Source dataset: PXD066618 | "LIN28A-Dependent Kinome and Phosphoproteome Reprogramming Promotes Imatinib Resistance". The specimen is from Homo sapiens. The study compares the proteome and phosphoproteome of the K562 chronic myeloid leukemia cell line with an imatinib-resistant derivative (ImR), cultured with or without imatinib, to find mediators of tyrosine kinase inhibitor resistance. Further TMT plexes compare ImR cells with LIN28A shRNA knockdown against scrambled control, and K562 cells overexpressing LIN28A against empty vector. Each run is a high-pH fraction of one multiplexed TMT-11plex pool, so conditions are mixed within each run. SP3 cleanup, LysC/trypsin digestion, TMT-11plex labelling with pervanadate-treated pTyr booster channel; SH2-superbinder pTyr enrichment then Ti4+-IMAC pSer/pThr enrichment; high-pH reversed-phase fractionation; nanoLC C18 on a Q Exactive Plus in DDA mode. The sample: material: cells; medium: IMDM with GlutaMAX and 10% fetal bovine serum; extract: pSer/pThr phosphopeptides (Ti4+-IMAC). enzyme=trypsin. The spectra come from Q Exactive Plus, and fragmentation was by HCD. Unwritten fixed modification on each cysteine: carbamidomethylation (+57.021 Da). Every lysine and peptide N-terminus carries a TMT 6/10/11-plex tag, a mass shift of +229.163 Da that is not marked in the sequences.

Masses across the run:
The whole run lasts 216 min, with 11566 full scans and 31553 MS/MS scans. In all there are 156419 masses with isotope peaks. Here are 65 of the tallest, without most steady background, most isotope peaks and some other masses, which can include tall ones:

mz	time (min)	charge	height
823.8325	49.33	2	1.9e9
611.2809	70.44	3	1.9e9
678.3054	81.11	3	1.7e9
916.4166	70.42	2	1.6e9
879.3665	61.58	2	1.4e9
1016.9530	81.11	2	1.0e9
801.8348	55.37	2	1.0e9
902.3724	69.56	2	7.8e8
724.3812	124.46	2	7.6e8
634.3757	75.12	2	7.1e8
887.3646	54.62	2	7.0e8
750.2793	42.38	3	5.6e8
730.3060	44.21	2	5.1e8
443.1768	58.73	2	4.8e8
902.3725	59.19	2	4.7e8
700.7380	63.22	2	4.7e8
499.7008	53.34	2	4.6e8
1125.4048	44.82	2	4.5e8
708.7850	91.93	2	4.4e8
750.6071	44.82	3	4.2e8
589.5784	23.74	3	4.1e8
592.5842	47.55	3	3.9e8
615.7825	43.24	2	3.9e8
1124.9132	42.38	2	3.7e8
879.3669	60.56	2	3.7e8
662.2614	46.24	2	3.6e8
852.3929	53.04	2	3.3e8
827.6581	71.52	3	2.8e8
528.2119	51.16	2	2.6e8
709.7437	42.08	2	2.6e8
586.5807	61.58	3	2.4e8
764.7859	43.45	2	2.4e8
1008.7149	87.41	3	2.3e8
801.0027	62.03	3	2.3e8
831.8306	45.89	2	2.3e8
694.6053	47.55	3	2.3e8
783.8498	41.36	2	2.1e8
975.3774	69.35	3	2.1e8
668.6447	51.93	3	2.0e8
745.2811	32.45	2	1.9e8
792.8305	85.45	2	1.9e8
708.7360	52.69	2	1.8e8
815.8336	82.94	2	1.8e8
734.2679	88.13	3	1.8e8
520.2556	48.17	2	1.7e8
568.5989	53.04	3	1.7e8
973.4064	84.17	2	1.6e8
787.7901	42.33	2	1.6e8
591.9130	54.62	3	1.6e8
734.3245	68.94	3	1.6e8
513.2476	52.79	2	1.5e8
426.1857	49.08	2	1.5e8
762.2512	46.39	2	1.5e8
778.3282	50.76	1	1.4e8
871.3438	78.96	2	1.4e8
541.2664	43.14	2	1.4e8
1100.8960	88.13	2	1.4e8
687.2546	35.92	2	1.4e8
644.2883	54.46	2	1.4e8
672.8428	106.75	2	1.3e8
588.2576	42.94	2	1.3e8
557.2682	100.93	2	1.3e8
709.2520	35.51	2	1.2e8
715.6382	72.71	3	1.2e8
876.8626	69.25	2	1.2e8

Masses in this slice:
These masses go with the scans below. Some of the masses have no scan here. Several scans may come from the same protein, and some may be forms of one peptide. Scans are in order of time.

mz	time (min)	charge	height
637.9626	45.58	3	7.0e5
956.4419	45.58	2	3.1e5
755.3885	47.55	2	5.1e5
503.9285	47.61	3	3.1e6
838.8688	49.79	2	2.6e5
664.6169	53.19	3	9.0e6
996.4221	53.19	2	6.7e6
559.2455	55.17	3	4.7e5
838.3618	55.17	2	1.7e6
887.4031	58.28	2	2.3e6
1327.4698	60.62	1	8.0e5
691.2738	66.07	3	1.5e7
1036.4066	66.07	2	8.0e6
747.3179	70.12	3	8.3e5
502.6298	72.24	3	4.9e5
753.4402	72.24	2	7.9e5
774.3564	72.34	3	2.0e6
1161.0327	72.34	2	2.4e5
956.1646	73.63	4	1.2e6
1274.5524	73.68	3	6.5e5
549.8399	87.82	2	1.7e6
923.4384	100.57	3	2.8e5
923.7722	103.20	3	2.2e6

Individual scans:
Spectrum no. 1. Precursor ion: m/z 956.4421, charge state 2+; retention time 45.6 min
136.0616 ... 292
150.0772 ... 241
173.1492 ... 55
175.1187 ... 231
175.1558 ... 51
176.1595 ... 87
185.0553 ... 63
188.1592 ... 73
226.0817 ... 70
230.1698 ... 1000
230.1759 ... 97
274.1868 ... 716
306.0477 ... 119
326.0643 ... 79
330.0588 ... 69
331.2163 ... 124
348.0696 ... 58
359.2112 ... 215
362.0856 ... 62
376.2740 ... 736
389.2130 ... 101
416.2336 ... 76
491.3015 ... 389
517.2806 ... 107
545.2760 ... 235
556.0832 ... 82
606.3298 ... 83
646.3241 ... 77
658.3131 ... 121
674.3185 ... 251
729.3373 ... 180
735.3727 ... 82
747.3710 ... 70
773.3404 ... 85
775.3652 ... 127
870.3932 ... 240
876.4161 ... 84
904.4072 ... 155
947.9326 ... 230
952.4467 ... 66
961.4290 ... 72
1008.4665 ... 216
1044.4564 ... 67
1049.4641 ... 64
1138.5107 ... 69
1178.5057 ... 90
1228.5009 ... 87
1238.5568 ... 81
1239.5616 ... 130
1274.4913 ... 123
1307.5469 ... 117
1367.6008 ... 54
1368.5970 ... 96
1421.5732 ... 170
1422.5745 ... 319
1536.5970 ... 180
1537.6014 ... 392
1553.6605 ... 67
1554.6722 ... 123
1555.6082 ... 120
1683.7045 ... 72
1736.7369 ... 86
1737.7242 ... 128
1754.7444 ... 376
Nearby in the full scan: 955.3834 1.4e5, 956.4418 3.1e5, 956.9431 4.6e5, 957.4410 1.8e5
Rank 1: EGEETEGSEEDDK (confidence 99%)
Peak labels: y1 = 376.2740 | y2 = 491.3015 | y3 = 606.3298 | y4 = 735.3727 | y7 = 1008.4665 | y9 = 1238.5568 | y10 = 1367.6008 | y12 = 1553.6605 | b1 = 359.2112 | b2 = 416.2336 | b3 = 545.2760 | b4 = 674.3185 | b5 = 775.3652 | b6 = 904.4072 | b7 = 961.4290 | b11 = 1421.5732 | b12 = 1536.5970 | a1 = 331.2163 | a3 = 517.2806 | a4 = 646.3241 | a5 = 747.3710 | a6 = 876.4161 | precursor-NH3++ = 947.9326 | cleaved tag = 230.1698 | y12 iso1 = 1554.6722

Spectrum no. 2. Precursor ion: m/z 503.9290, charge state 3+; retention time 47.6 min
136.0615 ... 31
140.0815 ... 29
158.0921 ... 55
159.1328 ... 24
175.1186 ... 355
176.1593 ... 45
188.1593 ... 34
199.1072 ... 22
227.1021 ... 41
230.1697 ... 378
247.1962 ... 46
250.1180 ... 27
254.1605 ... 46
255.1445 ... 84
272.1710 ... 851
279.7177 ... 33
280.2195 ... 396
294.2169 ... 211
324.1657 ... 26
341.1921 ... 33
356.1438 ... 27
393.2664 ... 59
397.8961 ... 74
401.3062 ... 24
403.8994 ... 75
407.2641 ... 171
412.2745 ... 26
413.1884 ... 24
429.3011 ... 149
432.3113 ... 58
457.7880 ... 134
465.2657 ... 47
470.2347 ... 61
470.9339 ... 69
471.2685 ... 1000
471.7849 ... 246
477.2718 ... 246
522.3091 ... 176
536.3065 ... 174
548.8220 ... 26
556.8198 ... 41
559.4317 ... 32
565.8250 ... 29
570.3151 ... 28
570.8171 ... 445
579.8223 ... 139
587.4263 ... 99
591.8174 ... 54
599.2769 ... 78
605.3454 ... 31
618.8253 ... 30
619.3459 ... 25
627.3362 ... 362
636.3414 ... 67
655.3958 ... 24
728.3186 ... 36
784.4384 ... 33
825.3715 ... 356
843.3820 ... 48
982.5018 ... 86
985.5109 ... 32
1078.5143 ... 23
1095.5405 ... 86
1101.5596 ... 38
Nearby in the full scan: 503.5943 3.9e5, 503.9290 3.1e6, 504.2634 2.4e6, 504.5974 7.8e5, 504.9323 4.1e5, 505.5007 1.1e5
Rank 1: KPEEES(ph)PR (confidence 99%)
Peak labels: y1 = 175.1186 | y2 = 272.1710 | b1 = 587.4263 | b1++ = 294.2169 | b3++ = 407.2641 | b4++ = 471.7849 | b5++ = 536.3065 | y1-NH3 = 158.0921 | y2-H2O = 254.1605 | y2-NH3 = 255.1445 | y3-H3PO4 = 341.1921 | y4-H3PO4 = 470.2347 | y5-H3PO4 = 599.2769 | y6-H3PO4 = 728.3186 | y7-H3PO4 = 825.3715 | y7-H3PO4++ = 413.1884 | b6-H3PO4++ = 570.8171 | b7-H3PO4++ = 619.3459 | a1 = 559.4317 | precursor-H3PO4+++ = 471.2685 | int(PE-CO) = 199.1072 | int(PE) = 227.1021 | int(PEE) = 356.1438 | cleaved tag = 230.1697

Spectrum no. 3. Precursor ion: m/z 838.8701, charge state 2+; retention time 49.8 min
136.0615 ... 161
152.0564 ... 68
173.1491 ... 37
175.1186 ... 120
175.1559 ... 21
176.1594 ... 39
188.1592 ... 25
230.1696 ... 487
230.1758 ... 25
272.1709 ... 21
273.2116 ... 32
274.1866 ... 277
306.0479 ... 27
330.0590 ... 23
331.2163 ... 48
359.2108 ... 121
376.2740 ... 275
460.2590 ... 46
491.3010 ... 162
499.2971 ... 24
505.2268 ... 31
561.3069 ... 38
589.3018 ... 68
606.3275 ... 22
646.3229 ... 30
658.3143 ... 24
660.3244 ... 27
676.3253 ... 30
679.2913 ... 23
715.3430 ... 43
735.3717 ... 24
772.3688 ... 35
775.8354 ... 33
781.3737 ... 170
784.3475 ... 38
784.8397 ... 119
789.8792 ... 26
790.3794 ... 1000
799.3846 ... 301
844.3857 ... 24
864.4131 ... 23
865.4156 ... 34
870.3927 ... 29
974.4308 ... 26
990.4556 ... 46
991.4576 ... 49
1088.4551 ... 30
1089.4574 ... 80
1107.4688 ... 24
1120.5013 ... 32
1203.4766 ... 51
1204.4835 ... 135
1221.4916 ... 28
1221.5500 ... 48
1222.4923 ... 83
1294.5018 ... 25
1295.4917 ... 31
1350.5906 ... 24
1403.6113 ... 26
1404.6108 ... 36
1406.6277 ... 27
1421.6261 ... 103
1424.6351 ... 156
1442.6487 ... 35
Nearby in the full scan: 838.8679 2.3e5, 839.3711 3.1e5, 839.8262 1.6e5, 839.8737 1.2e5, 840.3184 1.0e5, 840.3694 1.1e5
Relative to scan 1, the neutral mass is about 235.14 Da lighter. Shared peaks include that scan's b1, y1, y2, y3 and y4.
Rank 1: ETEGS(ph)EEDDK (confidence 99%)
Peak labels: y1 = 376.2740 | y2 = 491.3010 | y3 = 606.3275 | y4 = 735.3717 | y5 = 864.4131 | b1 = 359.2108 | b2 = 460.2590 | b3 = 589.3018 | b4 = 646.3229 | y7-H3PO4 = 990.4556 | b5-H3PO4 = 715.3430 | b6-H3PO4 = 844.3857 | b9-H3PO4 = 1203.4766 | a1 = 331.2163 | a3 = 561.3069 | precursor-H3PO4++ = 789.8792 | cleaved tag = 230.1696 | y7-H3PO4 iso1 = 991.4576

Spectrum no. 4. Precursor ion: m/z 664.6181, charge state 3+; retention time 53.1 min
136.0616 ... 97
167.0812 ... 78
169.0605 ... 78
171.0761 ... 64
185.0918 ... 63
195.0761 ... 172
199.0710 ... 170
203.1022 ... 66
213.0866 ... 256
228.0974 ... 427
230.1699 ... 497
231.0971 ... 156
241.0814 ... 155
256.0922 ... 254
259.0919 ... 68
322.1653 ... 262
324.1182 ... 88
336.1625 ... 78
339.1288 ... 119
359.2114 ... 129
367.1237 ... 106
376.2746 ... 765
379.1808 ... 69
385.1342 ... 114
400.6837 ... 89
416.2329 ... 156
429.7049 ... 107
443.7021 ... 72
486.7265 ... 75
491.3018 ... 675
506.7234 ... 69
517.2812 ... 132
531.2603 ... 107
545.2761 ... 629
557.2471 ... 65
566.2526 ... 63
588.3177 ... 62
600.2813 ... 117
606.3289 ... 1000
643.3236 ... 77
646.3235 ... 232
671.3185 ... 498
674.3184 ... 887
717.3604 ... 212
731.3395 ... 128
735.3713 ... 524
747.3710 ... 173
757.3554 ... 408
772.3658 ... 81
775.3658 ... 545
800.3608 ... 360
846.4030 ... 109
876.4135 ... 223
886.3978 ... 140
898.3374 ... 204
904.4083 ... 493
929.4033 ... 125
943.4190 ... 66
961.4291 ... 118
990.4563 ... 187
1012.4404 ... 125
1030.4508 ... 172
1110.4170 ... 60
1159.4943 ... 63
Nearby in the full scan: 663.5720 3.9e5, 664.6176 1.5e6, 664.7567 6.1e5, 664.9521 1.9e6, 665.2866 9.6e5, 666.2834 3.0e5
Compared with scan 1, the neutral mass is about 79.96 Da heavier. Shared peaks include that scan's b4, b5, b6, b7, y1, y2, y3 and y4.
Rank 1: EGEETEGS(ph)EEDDK (confidence 98%)
Peak labels: y1 = 376.2746 | y2 = 491.3018 | y3 = 606.3289 | y4 = 735.3713 | b1 = 359.2114 | b2 = 416.2329 | b3 = 545.2761 | b4 = 674.3184 | b5 = 775.3658 | b6 = 904.4083 | b7 = 961.4291 | y3-H2O = 588.3177 | y4-H2O = 717.3604 | y5-H2O = 846.4030 | y7-H3PO4 = 990.4563 | b5-H2O = 757.3554 | b6-H2O = 886.3978 | b7-H2O = 943.4190 | b8-H3PO4 = 1030.4508 | b8-H2O = 1110.4170 | b9-H3PO4 = 1159.4943 | a3 = 517.2812 | a4 = 646.3235 | a5 = 747.3710 | a6 = 876.4135 | int(ET-CO) = 203.1022 | int(ET-H2O) = 213.0866 | int(ET) = 231.0971 | int(EE-H2O) = 241.0814 | int(EE) = 259.0919 | cleaved tag = 230.1699

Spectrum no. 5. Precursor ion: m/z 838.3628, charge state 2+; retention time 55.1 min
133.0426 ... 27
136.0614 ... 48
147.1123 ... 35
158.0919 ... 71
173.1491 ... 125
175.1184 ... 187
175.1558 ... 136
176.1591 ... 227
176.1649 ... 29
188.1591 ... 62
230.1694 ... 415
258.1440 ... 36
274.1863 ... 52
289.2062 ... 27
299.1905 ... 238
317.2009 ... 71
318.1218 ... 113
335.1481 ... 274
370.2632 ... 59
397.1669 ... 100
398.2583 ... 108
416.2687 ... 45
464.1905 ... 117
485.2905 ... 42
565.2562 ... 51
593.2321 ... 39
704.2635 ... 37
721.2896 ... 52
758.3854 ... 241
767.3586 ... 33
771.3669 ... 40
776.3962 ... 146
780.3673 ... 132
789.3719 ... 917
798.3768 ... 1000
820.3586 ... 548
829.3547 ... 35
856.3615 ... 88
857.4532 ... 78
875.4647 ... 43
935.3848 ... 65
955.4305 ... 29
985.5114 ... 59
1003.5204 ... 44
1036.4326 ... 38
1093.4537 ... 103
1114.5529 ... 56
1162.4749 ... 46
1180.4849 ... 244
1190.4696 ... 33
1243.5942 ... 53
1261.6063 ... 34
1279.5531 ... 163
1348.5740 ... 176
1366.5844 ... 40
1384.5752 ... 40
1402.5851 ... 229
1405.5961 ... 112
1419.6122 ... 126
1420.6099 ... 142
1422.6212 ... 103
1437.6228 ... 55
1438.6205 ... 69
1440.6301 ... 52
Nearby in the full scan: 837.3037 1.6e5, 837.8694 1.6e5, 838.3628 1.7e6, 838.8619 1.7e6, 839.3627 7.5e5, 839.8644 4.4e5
Rank 1: S(ph)VSGTDVQEECR (confidence 99%)
Peak labels: y1 = 175.1184 | y2 = 335.1481 | y3 = 464.1905 | y4 = 593.2321 | y5 = 721.2896 | y6 = 820.3586 | y7 = 935.3848 | y8 = 1036.4326 | y9 = 1093.4537 | y10 = 1180.4849 | y11 = 1279.5531 | b1 = 397.1669 | b6 = 856.3615 | b7 = 955.4305 | y1-NH3 = 158.0919 | y2-NH3 = 318.1218 | y5-NH3 = 704.2635 | y10-H2O = 1162.4749 | b2-H3PO4 = 398.2583 | b3-H3PO4 = 485.2905 | b3-H2O = 565.2562 | b6-H3PO4 = 758.3854 | b7-H3PO4 = 857.4532 | b8-H3PO4 = 985.5114 | b9-H3PO4 = 1114.5529 | b10-H3PO4 = 1243.5942 | precursor-H3PO4++ = 789.3719 | precursor-H2O++ = 829.3547 | imm(C(cam)) = 133.0426 | cleaved tag = 230.1694

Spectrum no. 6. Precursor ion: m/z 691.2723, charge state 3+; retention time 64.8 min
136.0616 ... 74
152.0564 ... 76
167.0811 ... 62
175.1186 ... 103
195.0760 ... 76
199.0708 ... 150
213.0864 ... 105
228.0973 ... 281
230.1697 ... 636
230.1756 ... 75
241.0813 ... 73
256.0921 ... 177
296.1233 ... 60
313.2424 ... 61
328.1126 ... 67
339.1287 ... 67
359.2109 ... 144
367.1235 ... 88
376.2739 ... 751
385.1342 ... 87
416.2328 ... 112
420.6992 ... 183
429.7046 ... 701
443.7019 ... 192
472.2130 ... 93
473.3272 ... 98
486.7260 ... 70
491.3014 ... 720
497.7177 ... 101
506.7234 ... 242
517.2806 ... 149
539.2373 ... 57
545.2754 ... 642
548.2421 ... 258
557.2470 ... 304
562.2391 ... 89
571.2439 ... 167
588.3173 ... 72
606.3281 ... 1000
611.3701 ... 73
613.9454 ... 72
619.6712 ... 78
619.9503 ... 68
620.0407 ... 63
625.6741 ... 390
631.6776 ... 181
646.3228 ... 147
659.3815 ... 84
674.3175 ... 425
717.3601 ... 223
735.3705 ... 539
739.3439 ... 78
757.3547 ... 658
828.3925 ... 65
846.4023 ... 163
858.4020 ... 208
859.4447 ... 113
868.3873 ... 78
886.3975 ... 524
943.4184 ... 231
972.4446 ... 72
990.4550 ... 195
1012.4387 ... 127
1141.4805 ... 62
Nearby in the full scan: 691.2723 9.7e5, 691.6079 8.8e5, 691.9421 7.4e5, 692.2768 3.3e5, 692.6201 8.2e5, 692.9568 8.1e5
Against scan 4, the neutral mass is about 79.96 Da heavier. The peaks in common include that scan's b1, b2, b3, b4, y1, y2, y3 and y4.
Rank 1: EGEET(ph)EGS(ph)EEDDK (confidence 99%)
Peak labels: y1 = 376.2739 | y2 = 491.3014 | y3 = 606.3281 | y4 = 735.3705 | b1 = 359.2109 | b2 = 416.2328 | b3 = 545.2754 | b4 = 674.3175 | y3-H2O = 588.3173 | y4-H2O = 717.3601 | y5-H2O = 846.4023 | y7-H3PO4 = 990.4550 | b5-H3PO4 = 757.3547 | b6-H3PO4 = 886.3975 | b7-H3PO4 = 943.4184 | a3 = 517.2806 | a4 = 646.3228 | cleaved tag = 230.1697

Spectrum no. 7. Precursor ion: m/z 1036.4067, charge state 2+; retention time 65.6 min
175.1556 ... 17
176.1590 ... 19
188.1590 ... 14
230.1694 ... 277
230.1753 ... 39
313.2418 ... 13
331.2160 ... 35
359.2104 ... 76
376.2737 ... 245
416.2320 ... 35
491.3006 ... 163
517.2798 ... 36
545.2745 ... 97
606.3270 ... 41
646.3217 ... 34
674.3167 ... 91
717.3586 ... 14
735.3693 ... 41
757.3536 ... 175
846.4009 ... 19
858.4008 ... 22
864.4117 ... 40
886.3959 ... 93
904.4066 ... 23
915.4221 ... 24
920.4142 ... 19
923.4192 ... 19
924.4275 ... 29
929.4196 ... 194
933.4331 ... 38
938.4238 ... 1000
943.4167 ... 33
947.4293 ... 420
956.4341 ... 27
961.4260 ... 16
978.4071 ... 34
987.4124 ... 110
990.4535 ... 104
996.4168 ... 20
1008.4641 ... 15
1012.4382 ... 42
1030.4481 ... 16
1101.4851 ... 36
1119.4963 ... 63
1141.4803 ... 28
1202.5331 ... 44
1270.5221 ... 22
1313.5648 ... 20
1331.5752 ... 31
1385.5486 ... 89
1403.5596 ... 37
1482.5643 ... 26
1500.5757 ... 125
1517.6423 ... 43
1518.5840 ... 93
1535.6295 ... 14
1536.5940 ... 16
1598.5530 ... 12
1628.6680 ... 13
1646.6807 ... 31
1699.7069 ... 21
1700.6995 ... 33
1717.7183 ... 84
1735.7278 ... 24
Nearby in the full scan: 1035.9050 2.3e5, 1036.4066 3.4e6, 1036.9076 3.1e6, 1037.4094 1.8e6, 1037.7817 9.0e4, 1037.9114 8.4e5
The same neutral mass as scan 6, in a different charge state. The peaks in common include scan 6's b1, b2, b3, b4, y1, y2, y3 and y4.
Rank 1: EGEET(ph)EGS(ph)EEDDK (confidence 99%)
Peak labels: y1 = 376.2737 | y2 = 491.3006 | y3 = 606.3270 | y4 = 735.3693 | y5 = 864.4117 | b1 = 359.2104 | b2 = 416.2320 | b3 = 545.2745 | b4 = 674.3167 | y4-H2O = 717.3586 | y5-H2O = 846.4009 | y6-H3PO4 = 933.4331 | y7-H3PO4 = 990.4535 | y8-H3PO4 = 1119.4963 | b5-H3PO4 = 757.3536 | b6-H3PO4 = 886.3959 | b7-H3PO4 = 943.4167 | b12-H3PO4 = 1598.5530 | a1 = 331.2160 | a3 = 517.2798 | a4 = 646.3217 | precursor-H3PO4++ = 987.4124 | cleaved tag = 230.1694

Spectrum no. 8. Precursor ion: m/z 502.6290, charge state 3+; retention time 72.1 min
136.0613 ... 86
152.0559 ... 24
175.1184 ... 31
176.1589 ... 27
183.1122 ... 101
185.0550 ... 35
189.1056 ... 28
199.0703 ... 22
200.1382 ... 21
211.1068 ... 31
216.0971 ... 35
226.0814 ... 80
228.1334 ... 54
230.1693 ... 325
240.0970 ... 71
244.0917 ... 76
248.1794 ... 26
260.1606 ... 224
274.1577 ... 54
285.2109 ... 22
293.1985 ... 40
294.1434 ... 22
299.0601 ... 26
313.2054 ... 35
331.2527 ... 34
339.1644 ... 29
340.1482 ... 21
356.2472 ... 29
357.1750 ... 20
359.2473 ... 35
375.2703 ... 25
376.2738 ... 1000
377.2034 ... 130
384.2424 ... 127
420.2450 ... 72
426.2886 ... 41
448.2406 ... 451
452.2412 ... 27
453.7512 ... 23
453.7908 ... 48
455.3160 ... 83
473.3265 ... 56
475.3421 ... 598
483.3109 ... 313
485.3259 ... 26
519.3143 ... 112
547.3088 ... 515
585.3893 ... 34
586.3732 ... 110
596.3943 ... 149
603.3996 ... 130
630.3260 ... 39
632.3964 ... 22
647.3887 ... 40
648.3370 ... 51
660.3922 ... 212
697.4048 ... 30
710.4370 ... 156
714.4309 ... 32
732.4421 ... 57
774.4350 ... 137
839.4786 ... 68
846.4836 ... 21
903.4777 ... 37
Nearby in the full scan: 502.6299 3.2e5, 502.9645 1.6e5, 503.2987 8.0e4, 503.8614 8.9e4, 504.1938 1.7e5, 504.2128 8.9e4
Rank 1: M(ox)AVLNEQVK (confidence 99%)
Peak labels: y1 = 376.2738 | y2 = 475.3421 | y3 = 603.3996 | y4 = 732.4421 | y5 = 846.4836 | b1 = 377.2034 | b2 = 448.2406 | b3 = 547.3088 | b4 = 660.3922 | b5 = 774.4350 | b6 = 903.4777 | y1-NH3 = 359.2473 | y3-H2O = 585.3893 | y3-NH3 = 586.3732 | y4-H2O = 714.4309 | b2-CH4SO = 384.2424 | b3-CH4SO = 483.3109 | b4-CH4SO = 596.3943 | b5-CH4SO = 710.4370 | b6-CH4SO = 839.4786 | a2 = 420.2450 | a3 = 519.3143 | a4 = 632.3964 | int(LN-CO) = 200.1382 | int(NE-CO) = 216.0971 | int(NE-H2O) = 226.0814 | int(LN) = 228.1334 | int(NE) = 244.0917 | int(LNE-H2O) = 339.1644 | int(LNE) = 357.1750 | cleaved tag = 230.1693

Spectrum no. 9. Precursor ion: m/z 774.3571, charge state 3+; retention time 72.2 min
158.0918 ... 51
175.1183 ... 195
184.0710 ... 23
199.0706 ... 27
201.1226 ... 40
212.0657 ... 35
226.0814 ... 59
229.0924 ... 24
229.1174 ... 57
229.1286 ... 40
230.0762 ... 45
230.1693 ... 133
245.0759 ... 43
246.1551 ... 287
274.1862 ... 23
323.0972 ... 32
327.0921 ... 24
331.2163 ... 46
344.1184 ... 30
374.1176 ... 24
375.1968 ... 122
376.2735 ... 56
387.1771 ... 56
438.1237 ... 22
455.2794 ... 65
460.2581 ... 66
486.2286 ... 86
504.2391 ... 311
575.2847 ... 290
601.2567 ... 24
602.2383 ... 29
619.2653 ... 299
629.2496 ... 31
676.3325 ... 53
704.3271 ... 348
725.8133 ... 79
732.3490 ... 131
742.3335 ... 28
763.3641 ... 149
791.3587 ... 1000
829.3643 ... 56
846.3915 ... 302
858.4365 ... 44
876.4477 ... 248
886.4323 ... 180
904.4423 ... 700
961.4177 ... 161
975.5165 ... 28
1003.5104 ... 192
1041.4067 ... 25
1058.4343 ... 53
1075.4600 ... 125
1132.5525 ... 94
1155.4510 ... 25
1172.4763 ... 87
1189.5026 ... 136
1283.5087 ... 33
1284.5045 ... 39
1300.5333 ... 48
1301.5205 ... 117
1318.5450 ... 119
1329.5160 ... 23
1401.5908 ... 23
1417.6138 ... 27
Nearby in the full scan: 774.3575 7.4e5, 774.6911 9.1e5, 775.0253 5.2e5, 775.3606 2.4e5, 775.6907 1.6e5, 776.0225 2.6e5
Rank 1: TEDESLVENNDNIDEEAR (confidence 99%)
Peak labels: y1 = 175.1183 | y2 = 246.1551 | y3 = 375.1968 | y4 = 504.2391 | y5 = 619.2653 | y6 = 732.3490 | y7 = 846.3915 | y8 = 961.4177 | y9 = 1075.4600 | y10 = 1189.5026 | y11 = 1318.5450 | y12 = 1417.6138 | b1 = 331.2163 | b2 = 460.2581 | b3 = 575.2847 | b4 = 704.3271 | b5 = 791.3587 | b6 = 904.4423 | b7 = 1003.5104 | b8 = 1132.5525 | y1-NH3 = 158.0918 | y2-NH3 = 229.1286 | y4-H2O = 486.2286 | y5-H2O = 601.2567 | y5-NH3 = 602.2383 | y7-NH3 = 829.3643 | y9-NH3 = 1058.4343 | y10-NH3 = 1172.4763 | y11-H2O = 1300.5333 | y11-NH3 = 1301.5205 | b6-H2O = 886.4323 | a4 = 676.3325 | a5 = 763.3641 | a6 = 876.4477 | a7 = 975.5165 | int(SL) = 201.1226 | int(NN) = 229.0924 | int(VE) = 229.1174 | int(ND) = 230.0762 | int(ED) = 245.0759 | int(NND) = 344.1184 | int(EDE) = 374.1176 | cleaved tag = 230.1693

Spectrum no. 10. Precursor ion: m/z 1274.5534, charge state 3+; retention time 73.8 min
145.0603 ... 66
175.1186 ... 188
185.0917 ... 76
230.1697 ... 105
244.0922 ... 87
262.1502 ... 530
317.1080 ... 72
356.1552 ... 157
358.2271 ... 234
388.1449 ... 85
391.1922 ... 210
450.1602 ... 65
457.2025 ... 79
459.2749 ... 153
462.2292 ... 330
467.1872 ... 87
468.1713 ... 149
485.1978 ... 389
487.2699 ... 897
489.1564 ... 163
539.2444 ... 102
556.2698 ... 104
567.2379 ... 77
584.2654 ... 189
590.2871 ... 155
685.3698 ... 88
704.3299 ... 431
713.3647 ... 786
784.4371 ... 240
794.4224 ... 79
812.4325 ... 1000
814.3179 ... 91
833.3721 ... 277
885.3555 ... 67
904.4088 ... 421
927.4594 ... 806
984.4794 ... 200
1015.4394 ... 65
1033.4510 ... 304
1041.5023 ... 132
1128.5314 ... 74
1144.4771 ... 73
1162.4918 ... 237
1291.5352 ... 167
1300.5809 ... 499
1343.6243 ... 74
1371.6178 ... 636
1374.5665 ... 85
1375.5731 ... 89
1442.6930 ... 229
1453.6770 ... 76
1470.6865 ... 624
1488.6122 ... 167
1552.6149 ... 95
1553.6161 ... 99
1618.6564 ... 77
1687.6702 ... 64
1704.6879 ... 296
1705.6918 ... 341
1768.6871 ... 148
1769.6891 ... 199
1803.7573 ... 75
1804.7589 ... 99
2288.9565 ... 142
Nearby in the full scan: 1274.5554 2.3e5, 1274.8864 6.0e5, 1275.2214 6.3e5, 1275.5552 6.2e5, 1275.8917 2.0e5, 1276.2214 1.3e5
Rank 1: QEPEVN(deam)GGSGDAVPSGNEVSENM(ox)EEEAENQAESR (confidence 99%)
Peak labels: y1 = 175.1186 | y2 = 262.1502 | y3 = 391.1922 | y4 = 462.2292 | y5 = 590.2871 | y6 = 704.3299 | y7 = 833.3721 | y8 = 904.4088 | y9 = 1033.4510 | y10 = 1162.4918 | y11 = 1291.5352 | y13 = 1552.6149 | y15 = 1768.6871 | b1 = 358.2271 | b2 = 487.2699 | b4 = 713.3647 | b5 = 812.4325 | b6 = 927.4594 | b7 = 984.4794 | b8 = 1041.5023 | b9 = 1128.5314 | b11 = 1300.5809 | b12 = 1371.6178 | b13 = 1470.6865 | y9-H2O = 1015.4394 | y10-H2O = 1144.4771 | y12-CH4SO = 1374.5665 | y13-CH4SO = 1488.6122 | y15-CH4SO = 1704.6879 | y16-CH4SO = 1803.7573 | b5-H2O = 794.4224 | a2 = 459.2749 | a4 = 685.3698 | a5 = 784.4371 | a12 = 1343.6243 | a13 = 1442.6930 | int(GS) = 145.0603 | int(PS) = 185.0917 | int(NE) = 244.0922 | int(N(deam)GGS) = 317.1080 | int(PSGN) = 356.1552 | int(SGNE) = 388.1449 | int(PSGNE) = 485.1978 | int(PSGNEV) = 584.2654 | cleaved tag = 230.1697 | y12-CH4SO iso1 = 1375.5731 | y13 iso1 = 1553.6161 | y15-CH4SO iso1 = 1705.6918 | y15 iso1 = 1769.6891 | y16-CH4SO iso1 = 1804.7589

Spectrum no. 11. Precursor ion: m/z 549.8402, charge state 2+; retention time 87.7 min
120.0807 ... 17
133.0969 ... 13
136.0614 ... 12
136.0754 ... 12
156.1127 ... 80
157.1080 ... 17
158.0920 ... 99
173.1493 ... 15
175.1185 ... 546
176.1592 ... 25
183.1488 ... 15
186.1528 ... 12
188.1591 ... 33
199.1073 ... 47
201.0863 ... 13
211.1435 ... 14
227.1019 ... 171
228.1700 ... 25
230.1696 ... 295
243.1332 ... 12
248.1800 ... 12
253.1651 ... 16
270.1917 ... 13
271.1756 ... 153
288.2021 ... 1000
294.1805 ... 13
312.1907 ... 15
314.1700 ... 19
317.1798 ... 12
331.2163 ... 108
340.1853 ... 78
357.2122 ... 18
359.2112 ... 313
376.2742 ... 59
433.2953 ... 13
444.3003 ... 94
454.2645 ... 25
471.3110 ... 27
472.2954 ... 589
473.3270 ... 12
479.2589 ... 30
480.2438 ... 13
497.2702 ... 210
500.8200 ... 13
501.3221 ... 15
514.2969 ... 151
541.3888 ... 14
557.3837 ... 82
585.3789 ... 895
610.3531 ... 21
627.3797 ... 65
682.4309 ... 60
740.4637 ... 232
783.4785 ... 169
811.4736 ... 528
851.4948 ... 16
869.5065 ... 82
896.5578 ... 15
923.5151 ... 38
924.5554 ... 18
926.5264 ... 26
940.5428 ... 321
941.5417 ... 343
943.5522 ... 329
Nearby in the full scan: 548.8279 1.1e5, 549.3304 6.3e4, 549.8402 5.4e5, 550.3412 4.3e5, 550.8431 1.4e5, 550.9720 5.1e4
Rank 1: ELLPEIR (confidence 99%)
Peak labels: y1 = 175.1185 | y2 = 288.2021 | y4 = 514.2969 | y5 = 627.3797 | y6 = 740.4637 | b1 = 359.2112 | b2 = 472.2954 | b3 = 585.3789 | b4 = 682.4309 | b5 = 811.4736 | b6 = 924.5554 | y1-H2O = 157.1080 | y1-NH3 = 158.0920 | y2-H2O = 270.1917 | y2-NH3 = 271.1756 | y4-NH3 = 497.2702 | y5-NH3 = 610.3531 | a1 = 331.2163 | a2 = 444.3003 | a3 = 557.3837 | a5 = 783.4785 | a6 = 896.5578 | int(LP-CO) = 183.1488 | int(PE-CO) = 199.1073 | int(LP) = 211.1435 | int(PE) = 227.1019 | int(EI) = 243.1332 | int(LPE) = 340.1853 | cleaved tag = 230.1696

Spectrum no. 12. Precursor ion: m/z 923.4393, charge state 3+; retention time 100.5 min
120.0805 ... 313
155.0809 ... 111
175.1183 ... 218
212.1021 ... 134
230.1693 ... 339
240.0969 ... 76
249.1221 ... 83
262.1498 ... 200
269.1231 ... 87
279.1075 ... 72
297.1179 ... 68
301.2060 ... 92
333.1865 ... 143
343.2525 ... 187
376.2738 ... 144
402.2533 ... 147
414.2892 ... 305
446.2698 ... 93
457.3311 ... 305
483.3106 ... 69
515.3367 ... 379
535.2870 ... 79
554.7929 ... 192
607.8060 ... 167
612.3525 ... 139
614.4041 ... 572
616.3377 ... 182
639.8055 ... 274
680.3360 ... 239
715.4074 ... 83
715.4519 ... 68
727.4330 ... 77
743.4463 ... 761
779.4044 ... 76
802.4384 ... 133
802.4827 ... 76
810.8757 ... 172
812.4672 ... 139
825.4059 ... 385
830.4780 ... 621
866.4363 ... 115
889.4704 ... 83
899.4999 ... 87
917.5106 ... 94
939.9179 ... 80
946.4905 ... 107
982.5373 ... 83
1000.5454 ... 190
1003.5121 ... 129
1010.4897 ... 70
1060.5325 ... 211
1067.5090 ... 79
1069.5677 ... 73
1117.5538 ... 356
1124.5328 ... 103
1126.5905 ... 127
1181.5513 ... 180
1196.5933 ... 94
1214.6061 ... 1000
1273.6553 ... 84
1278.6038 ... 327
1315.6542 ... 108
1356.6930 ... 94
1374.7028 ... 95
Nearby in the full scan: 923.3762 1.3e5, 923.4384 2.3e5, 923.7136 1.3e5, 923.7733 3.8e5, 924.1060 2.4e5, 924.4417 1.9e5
Rank 1: ATLVESSTS(ph)GFTPGGGGSSVSM(ox)IASR (confidence 40%) / ATLVESSTSGFT(ph)PGGGGSSVSM(ox)IASR (confidence 35%) / ATLVESST(ph)SGFTPGGGGSSVSM(ox)IASR (confidence 20%)
Peak labels, assuming the first: y1 = 175.1183 | y2 = 262.1498 | y3 = 333.1865 | y4 = 446.2698 | y6 = 680.3360 | y7 = 779.4044 | y8 = 866.4363 | y10 = 1010.4897 | y11 = 1067.5090 | y12 = 1124.5328 | y13 = 1181.5513 | y14 = 1278.6038 | y14++ = 639.8055 | b1 = 301.2060 | b2 = 402.2533 | b3 = 515.3367 | b4 = 614.4041 | b5 = 743.4463 | b6 = 830.4780 | b7 = 917.5106 | y6-CH4SO = 616.3377 | y7-CH4SO = 715.4074 | y8-CH4SO = 802.4384 | y9-CH4SO = 889.4704 | y10-CH4SO = 946.4905 | y11-CH4SO = 1003.5121 | y12-CH4SO = 1060.5325 | y13-CH4SO = 1117.5538 | y14-CH4SO = 1214.6061 | y14-CH4SO++ = 607.8060 | y15-CH4SO = 1315.6542 | b6-H2O = 812.4672 | b7-H2O = 899.4999 | b8-H2O = 1000.5454 | a5 = 715.4519 | a6 = 802.4827 | int(PG) = 155.0809 | int(PGG) = 212.1021 | int(FT) = 249.1221 | int(PGGG) = 269.1231 | imm(F) = 120.0805 | cleaved tag = 230.1693

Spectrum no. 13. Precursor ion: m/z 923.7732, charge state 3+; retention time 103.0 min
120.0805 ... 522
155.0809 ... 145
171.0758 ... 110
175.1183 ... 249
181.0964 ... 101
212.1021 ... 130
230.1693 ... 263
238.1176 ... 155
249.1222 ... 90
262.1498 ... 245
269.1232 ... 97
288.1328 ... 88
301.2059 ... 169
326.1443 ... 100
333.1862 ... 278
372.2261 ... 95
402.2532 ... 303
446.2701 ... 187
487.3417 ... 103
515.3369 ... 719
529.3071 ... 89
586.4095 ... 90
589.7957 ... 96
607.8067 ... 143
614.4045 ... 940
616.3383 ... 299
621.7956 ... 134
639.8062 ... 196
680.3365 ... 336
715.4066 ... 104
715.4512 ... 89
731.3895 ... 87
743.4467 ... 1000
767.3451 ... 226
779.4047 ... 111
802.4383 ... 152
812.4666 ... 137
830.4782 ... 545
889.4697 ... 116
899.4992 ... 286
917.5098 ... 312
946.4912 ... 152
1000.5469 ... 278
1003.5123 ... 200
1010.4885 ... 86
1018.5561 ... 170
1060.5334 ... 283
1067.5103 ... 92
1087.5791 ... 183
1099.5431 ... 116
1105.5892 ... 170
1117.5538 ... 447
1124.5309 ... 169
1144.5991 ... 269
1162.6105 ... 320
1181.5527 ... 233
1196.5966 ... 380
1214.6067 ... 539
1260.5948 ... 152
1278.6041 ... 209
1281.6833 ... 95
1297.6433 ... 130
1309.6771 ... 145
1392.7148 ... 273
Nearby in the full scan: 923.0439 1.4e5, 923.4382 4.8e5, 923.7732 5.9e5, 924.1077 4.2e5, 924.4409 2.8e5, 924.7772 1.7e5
Rank 1: ATLVESSTSGFT(ph)PGGGGSSVSM(ox)IASR isolated at M+1 (confidence 99%)
Peak labels: y1 = 175.1183 | y2 = 262.1498 | y3 = 333.1862 | y4 = 446.2701 | y6 = 680.3365 | y7 = 779.4047 | y10 = 1010.4885 | y11 = 1067.5103 | y12 = 1124.5309 | y13 = 1181.5527 | y14 = 1278.6041 | y14++ = 639.8062 | b1 = 301.2059 | b2 = 402.2532 | b3 = 515.3369 | b4 = 614.4045 | b5 = 743.4467 | b6 = 830.4782 | b7 = 917.5098 | b8 = 1018.5561 | b9 = 1105.5892 | b10 = 1162.6105 | b11 = 1309.6771 | y5-CH4SO = 529.3071 | y6-CH4SO = 616.3383 | y7-CH4SO = 715.4066 | y8-CH4SO = 802.4383 | y9-CH4SO = 889.4697 | y10-CH4SO = 946.4912 | y11-CH4SO = 1003.5123 | y12-CH4SO = 1060.5334 | y13-CH4SO = 1117.5538 | y14-CH4SO = 1214.6067 | y14-H2O = 1260.5948 | y14-CH4SO++ = 607.8067 | b6-H2O = 812.4666 | b7-H2O = 899.4992 | b8-H2O = 1000.5469 | b9-H2O = 1087.5791 | b10-H2O = 1144.5991 | b12-H3PO4 = 1392.7148 | a3 = 487.3417 | a4 = 586.4095 | a5 = 715.4512 | a11 = 1281.6833 | int(PG) = 155.0809 | int(PGG) = 212.1021 | int(PGGG) = 269.1232 | int(PGGGG) = 326.1443 | imm(F) = 120.0805 | cleaved tag = 230.1693

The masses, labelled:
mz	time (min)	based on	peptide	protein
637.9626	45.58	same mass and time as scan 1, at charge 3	EGEETEGSEEDDK	NASP
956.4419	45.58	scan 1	EGEETEGSEEDDK	NASP
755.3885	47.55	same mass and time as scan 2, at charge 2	KPEEES(ph)PR	NASP
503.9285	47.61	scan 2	KPEEES(ph)PR	NASP
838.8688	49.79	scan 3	ETEGS(ph)EEDDK	NASP
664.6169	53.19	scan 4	EGEETEGS(ph)EEDDK	NASP
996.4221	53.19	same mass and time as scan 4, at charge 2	EGEETEGS(ph)EEDDK	NASP
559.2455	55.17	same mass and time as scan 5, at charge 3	S(ph)VSGTDVQEECR	NASP
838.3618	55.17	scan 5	S(ph)VSGTDVQEECR	NASP
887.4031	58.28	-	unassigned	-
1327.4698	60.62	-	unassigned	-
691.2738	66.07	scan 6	EGEET(ph)EGS(ph)EEDDK	NASP
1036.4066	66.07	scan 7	EGEET(ph)EGS(ph)EEDDK	NASP
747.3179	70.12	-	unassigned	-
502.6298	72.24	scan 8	M(ox)AVLNEQVK	NASP
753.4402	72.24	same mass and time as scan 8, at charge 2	M(ox)AVLNEQVK	NASP
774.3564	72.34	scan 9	TEDESLVENNDNIDEEAR	NASP
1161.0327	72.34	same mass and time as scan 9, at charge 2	TEDESLVENNDNIDEEAR	NASP
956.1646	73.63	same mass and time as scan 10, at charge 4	QEPEVN(deam)GGSGDAVPSGNEVSENM(ox)EEEAENQAESR	NASP
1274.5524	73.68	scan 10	QEPEVN(deam)GGSGDAVPSGNEVSENM(ox)EEEAENQAESR	NASP
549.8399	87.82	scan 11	ELLPEIR	NASP
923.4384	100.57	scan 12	ATLVESSTS(ph)GFTPGGGGSSVSM(ox)IASR (site uncertain)	NASP
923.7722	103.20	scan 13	ATLVESSTSGFT(ph)PGGGGSSVSM(ox)IASR isolated at M+1	NASP

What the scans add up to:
- Scans 1, 2, 3, 4, 5, 6, 7, 8, 9, 10, 11, 12 and 13: 9 peptides of Nuclear autoantigenic sperm protein (NASP, P49321). These scans cover residues 123-140, 244-255, 473-485, 618-626, 644-650, 672-697, 721-728 and 737-770 of its 788 residues.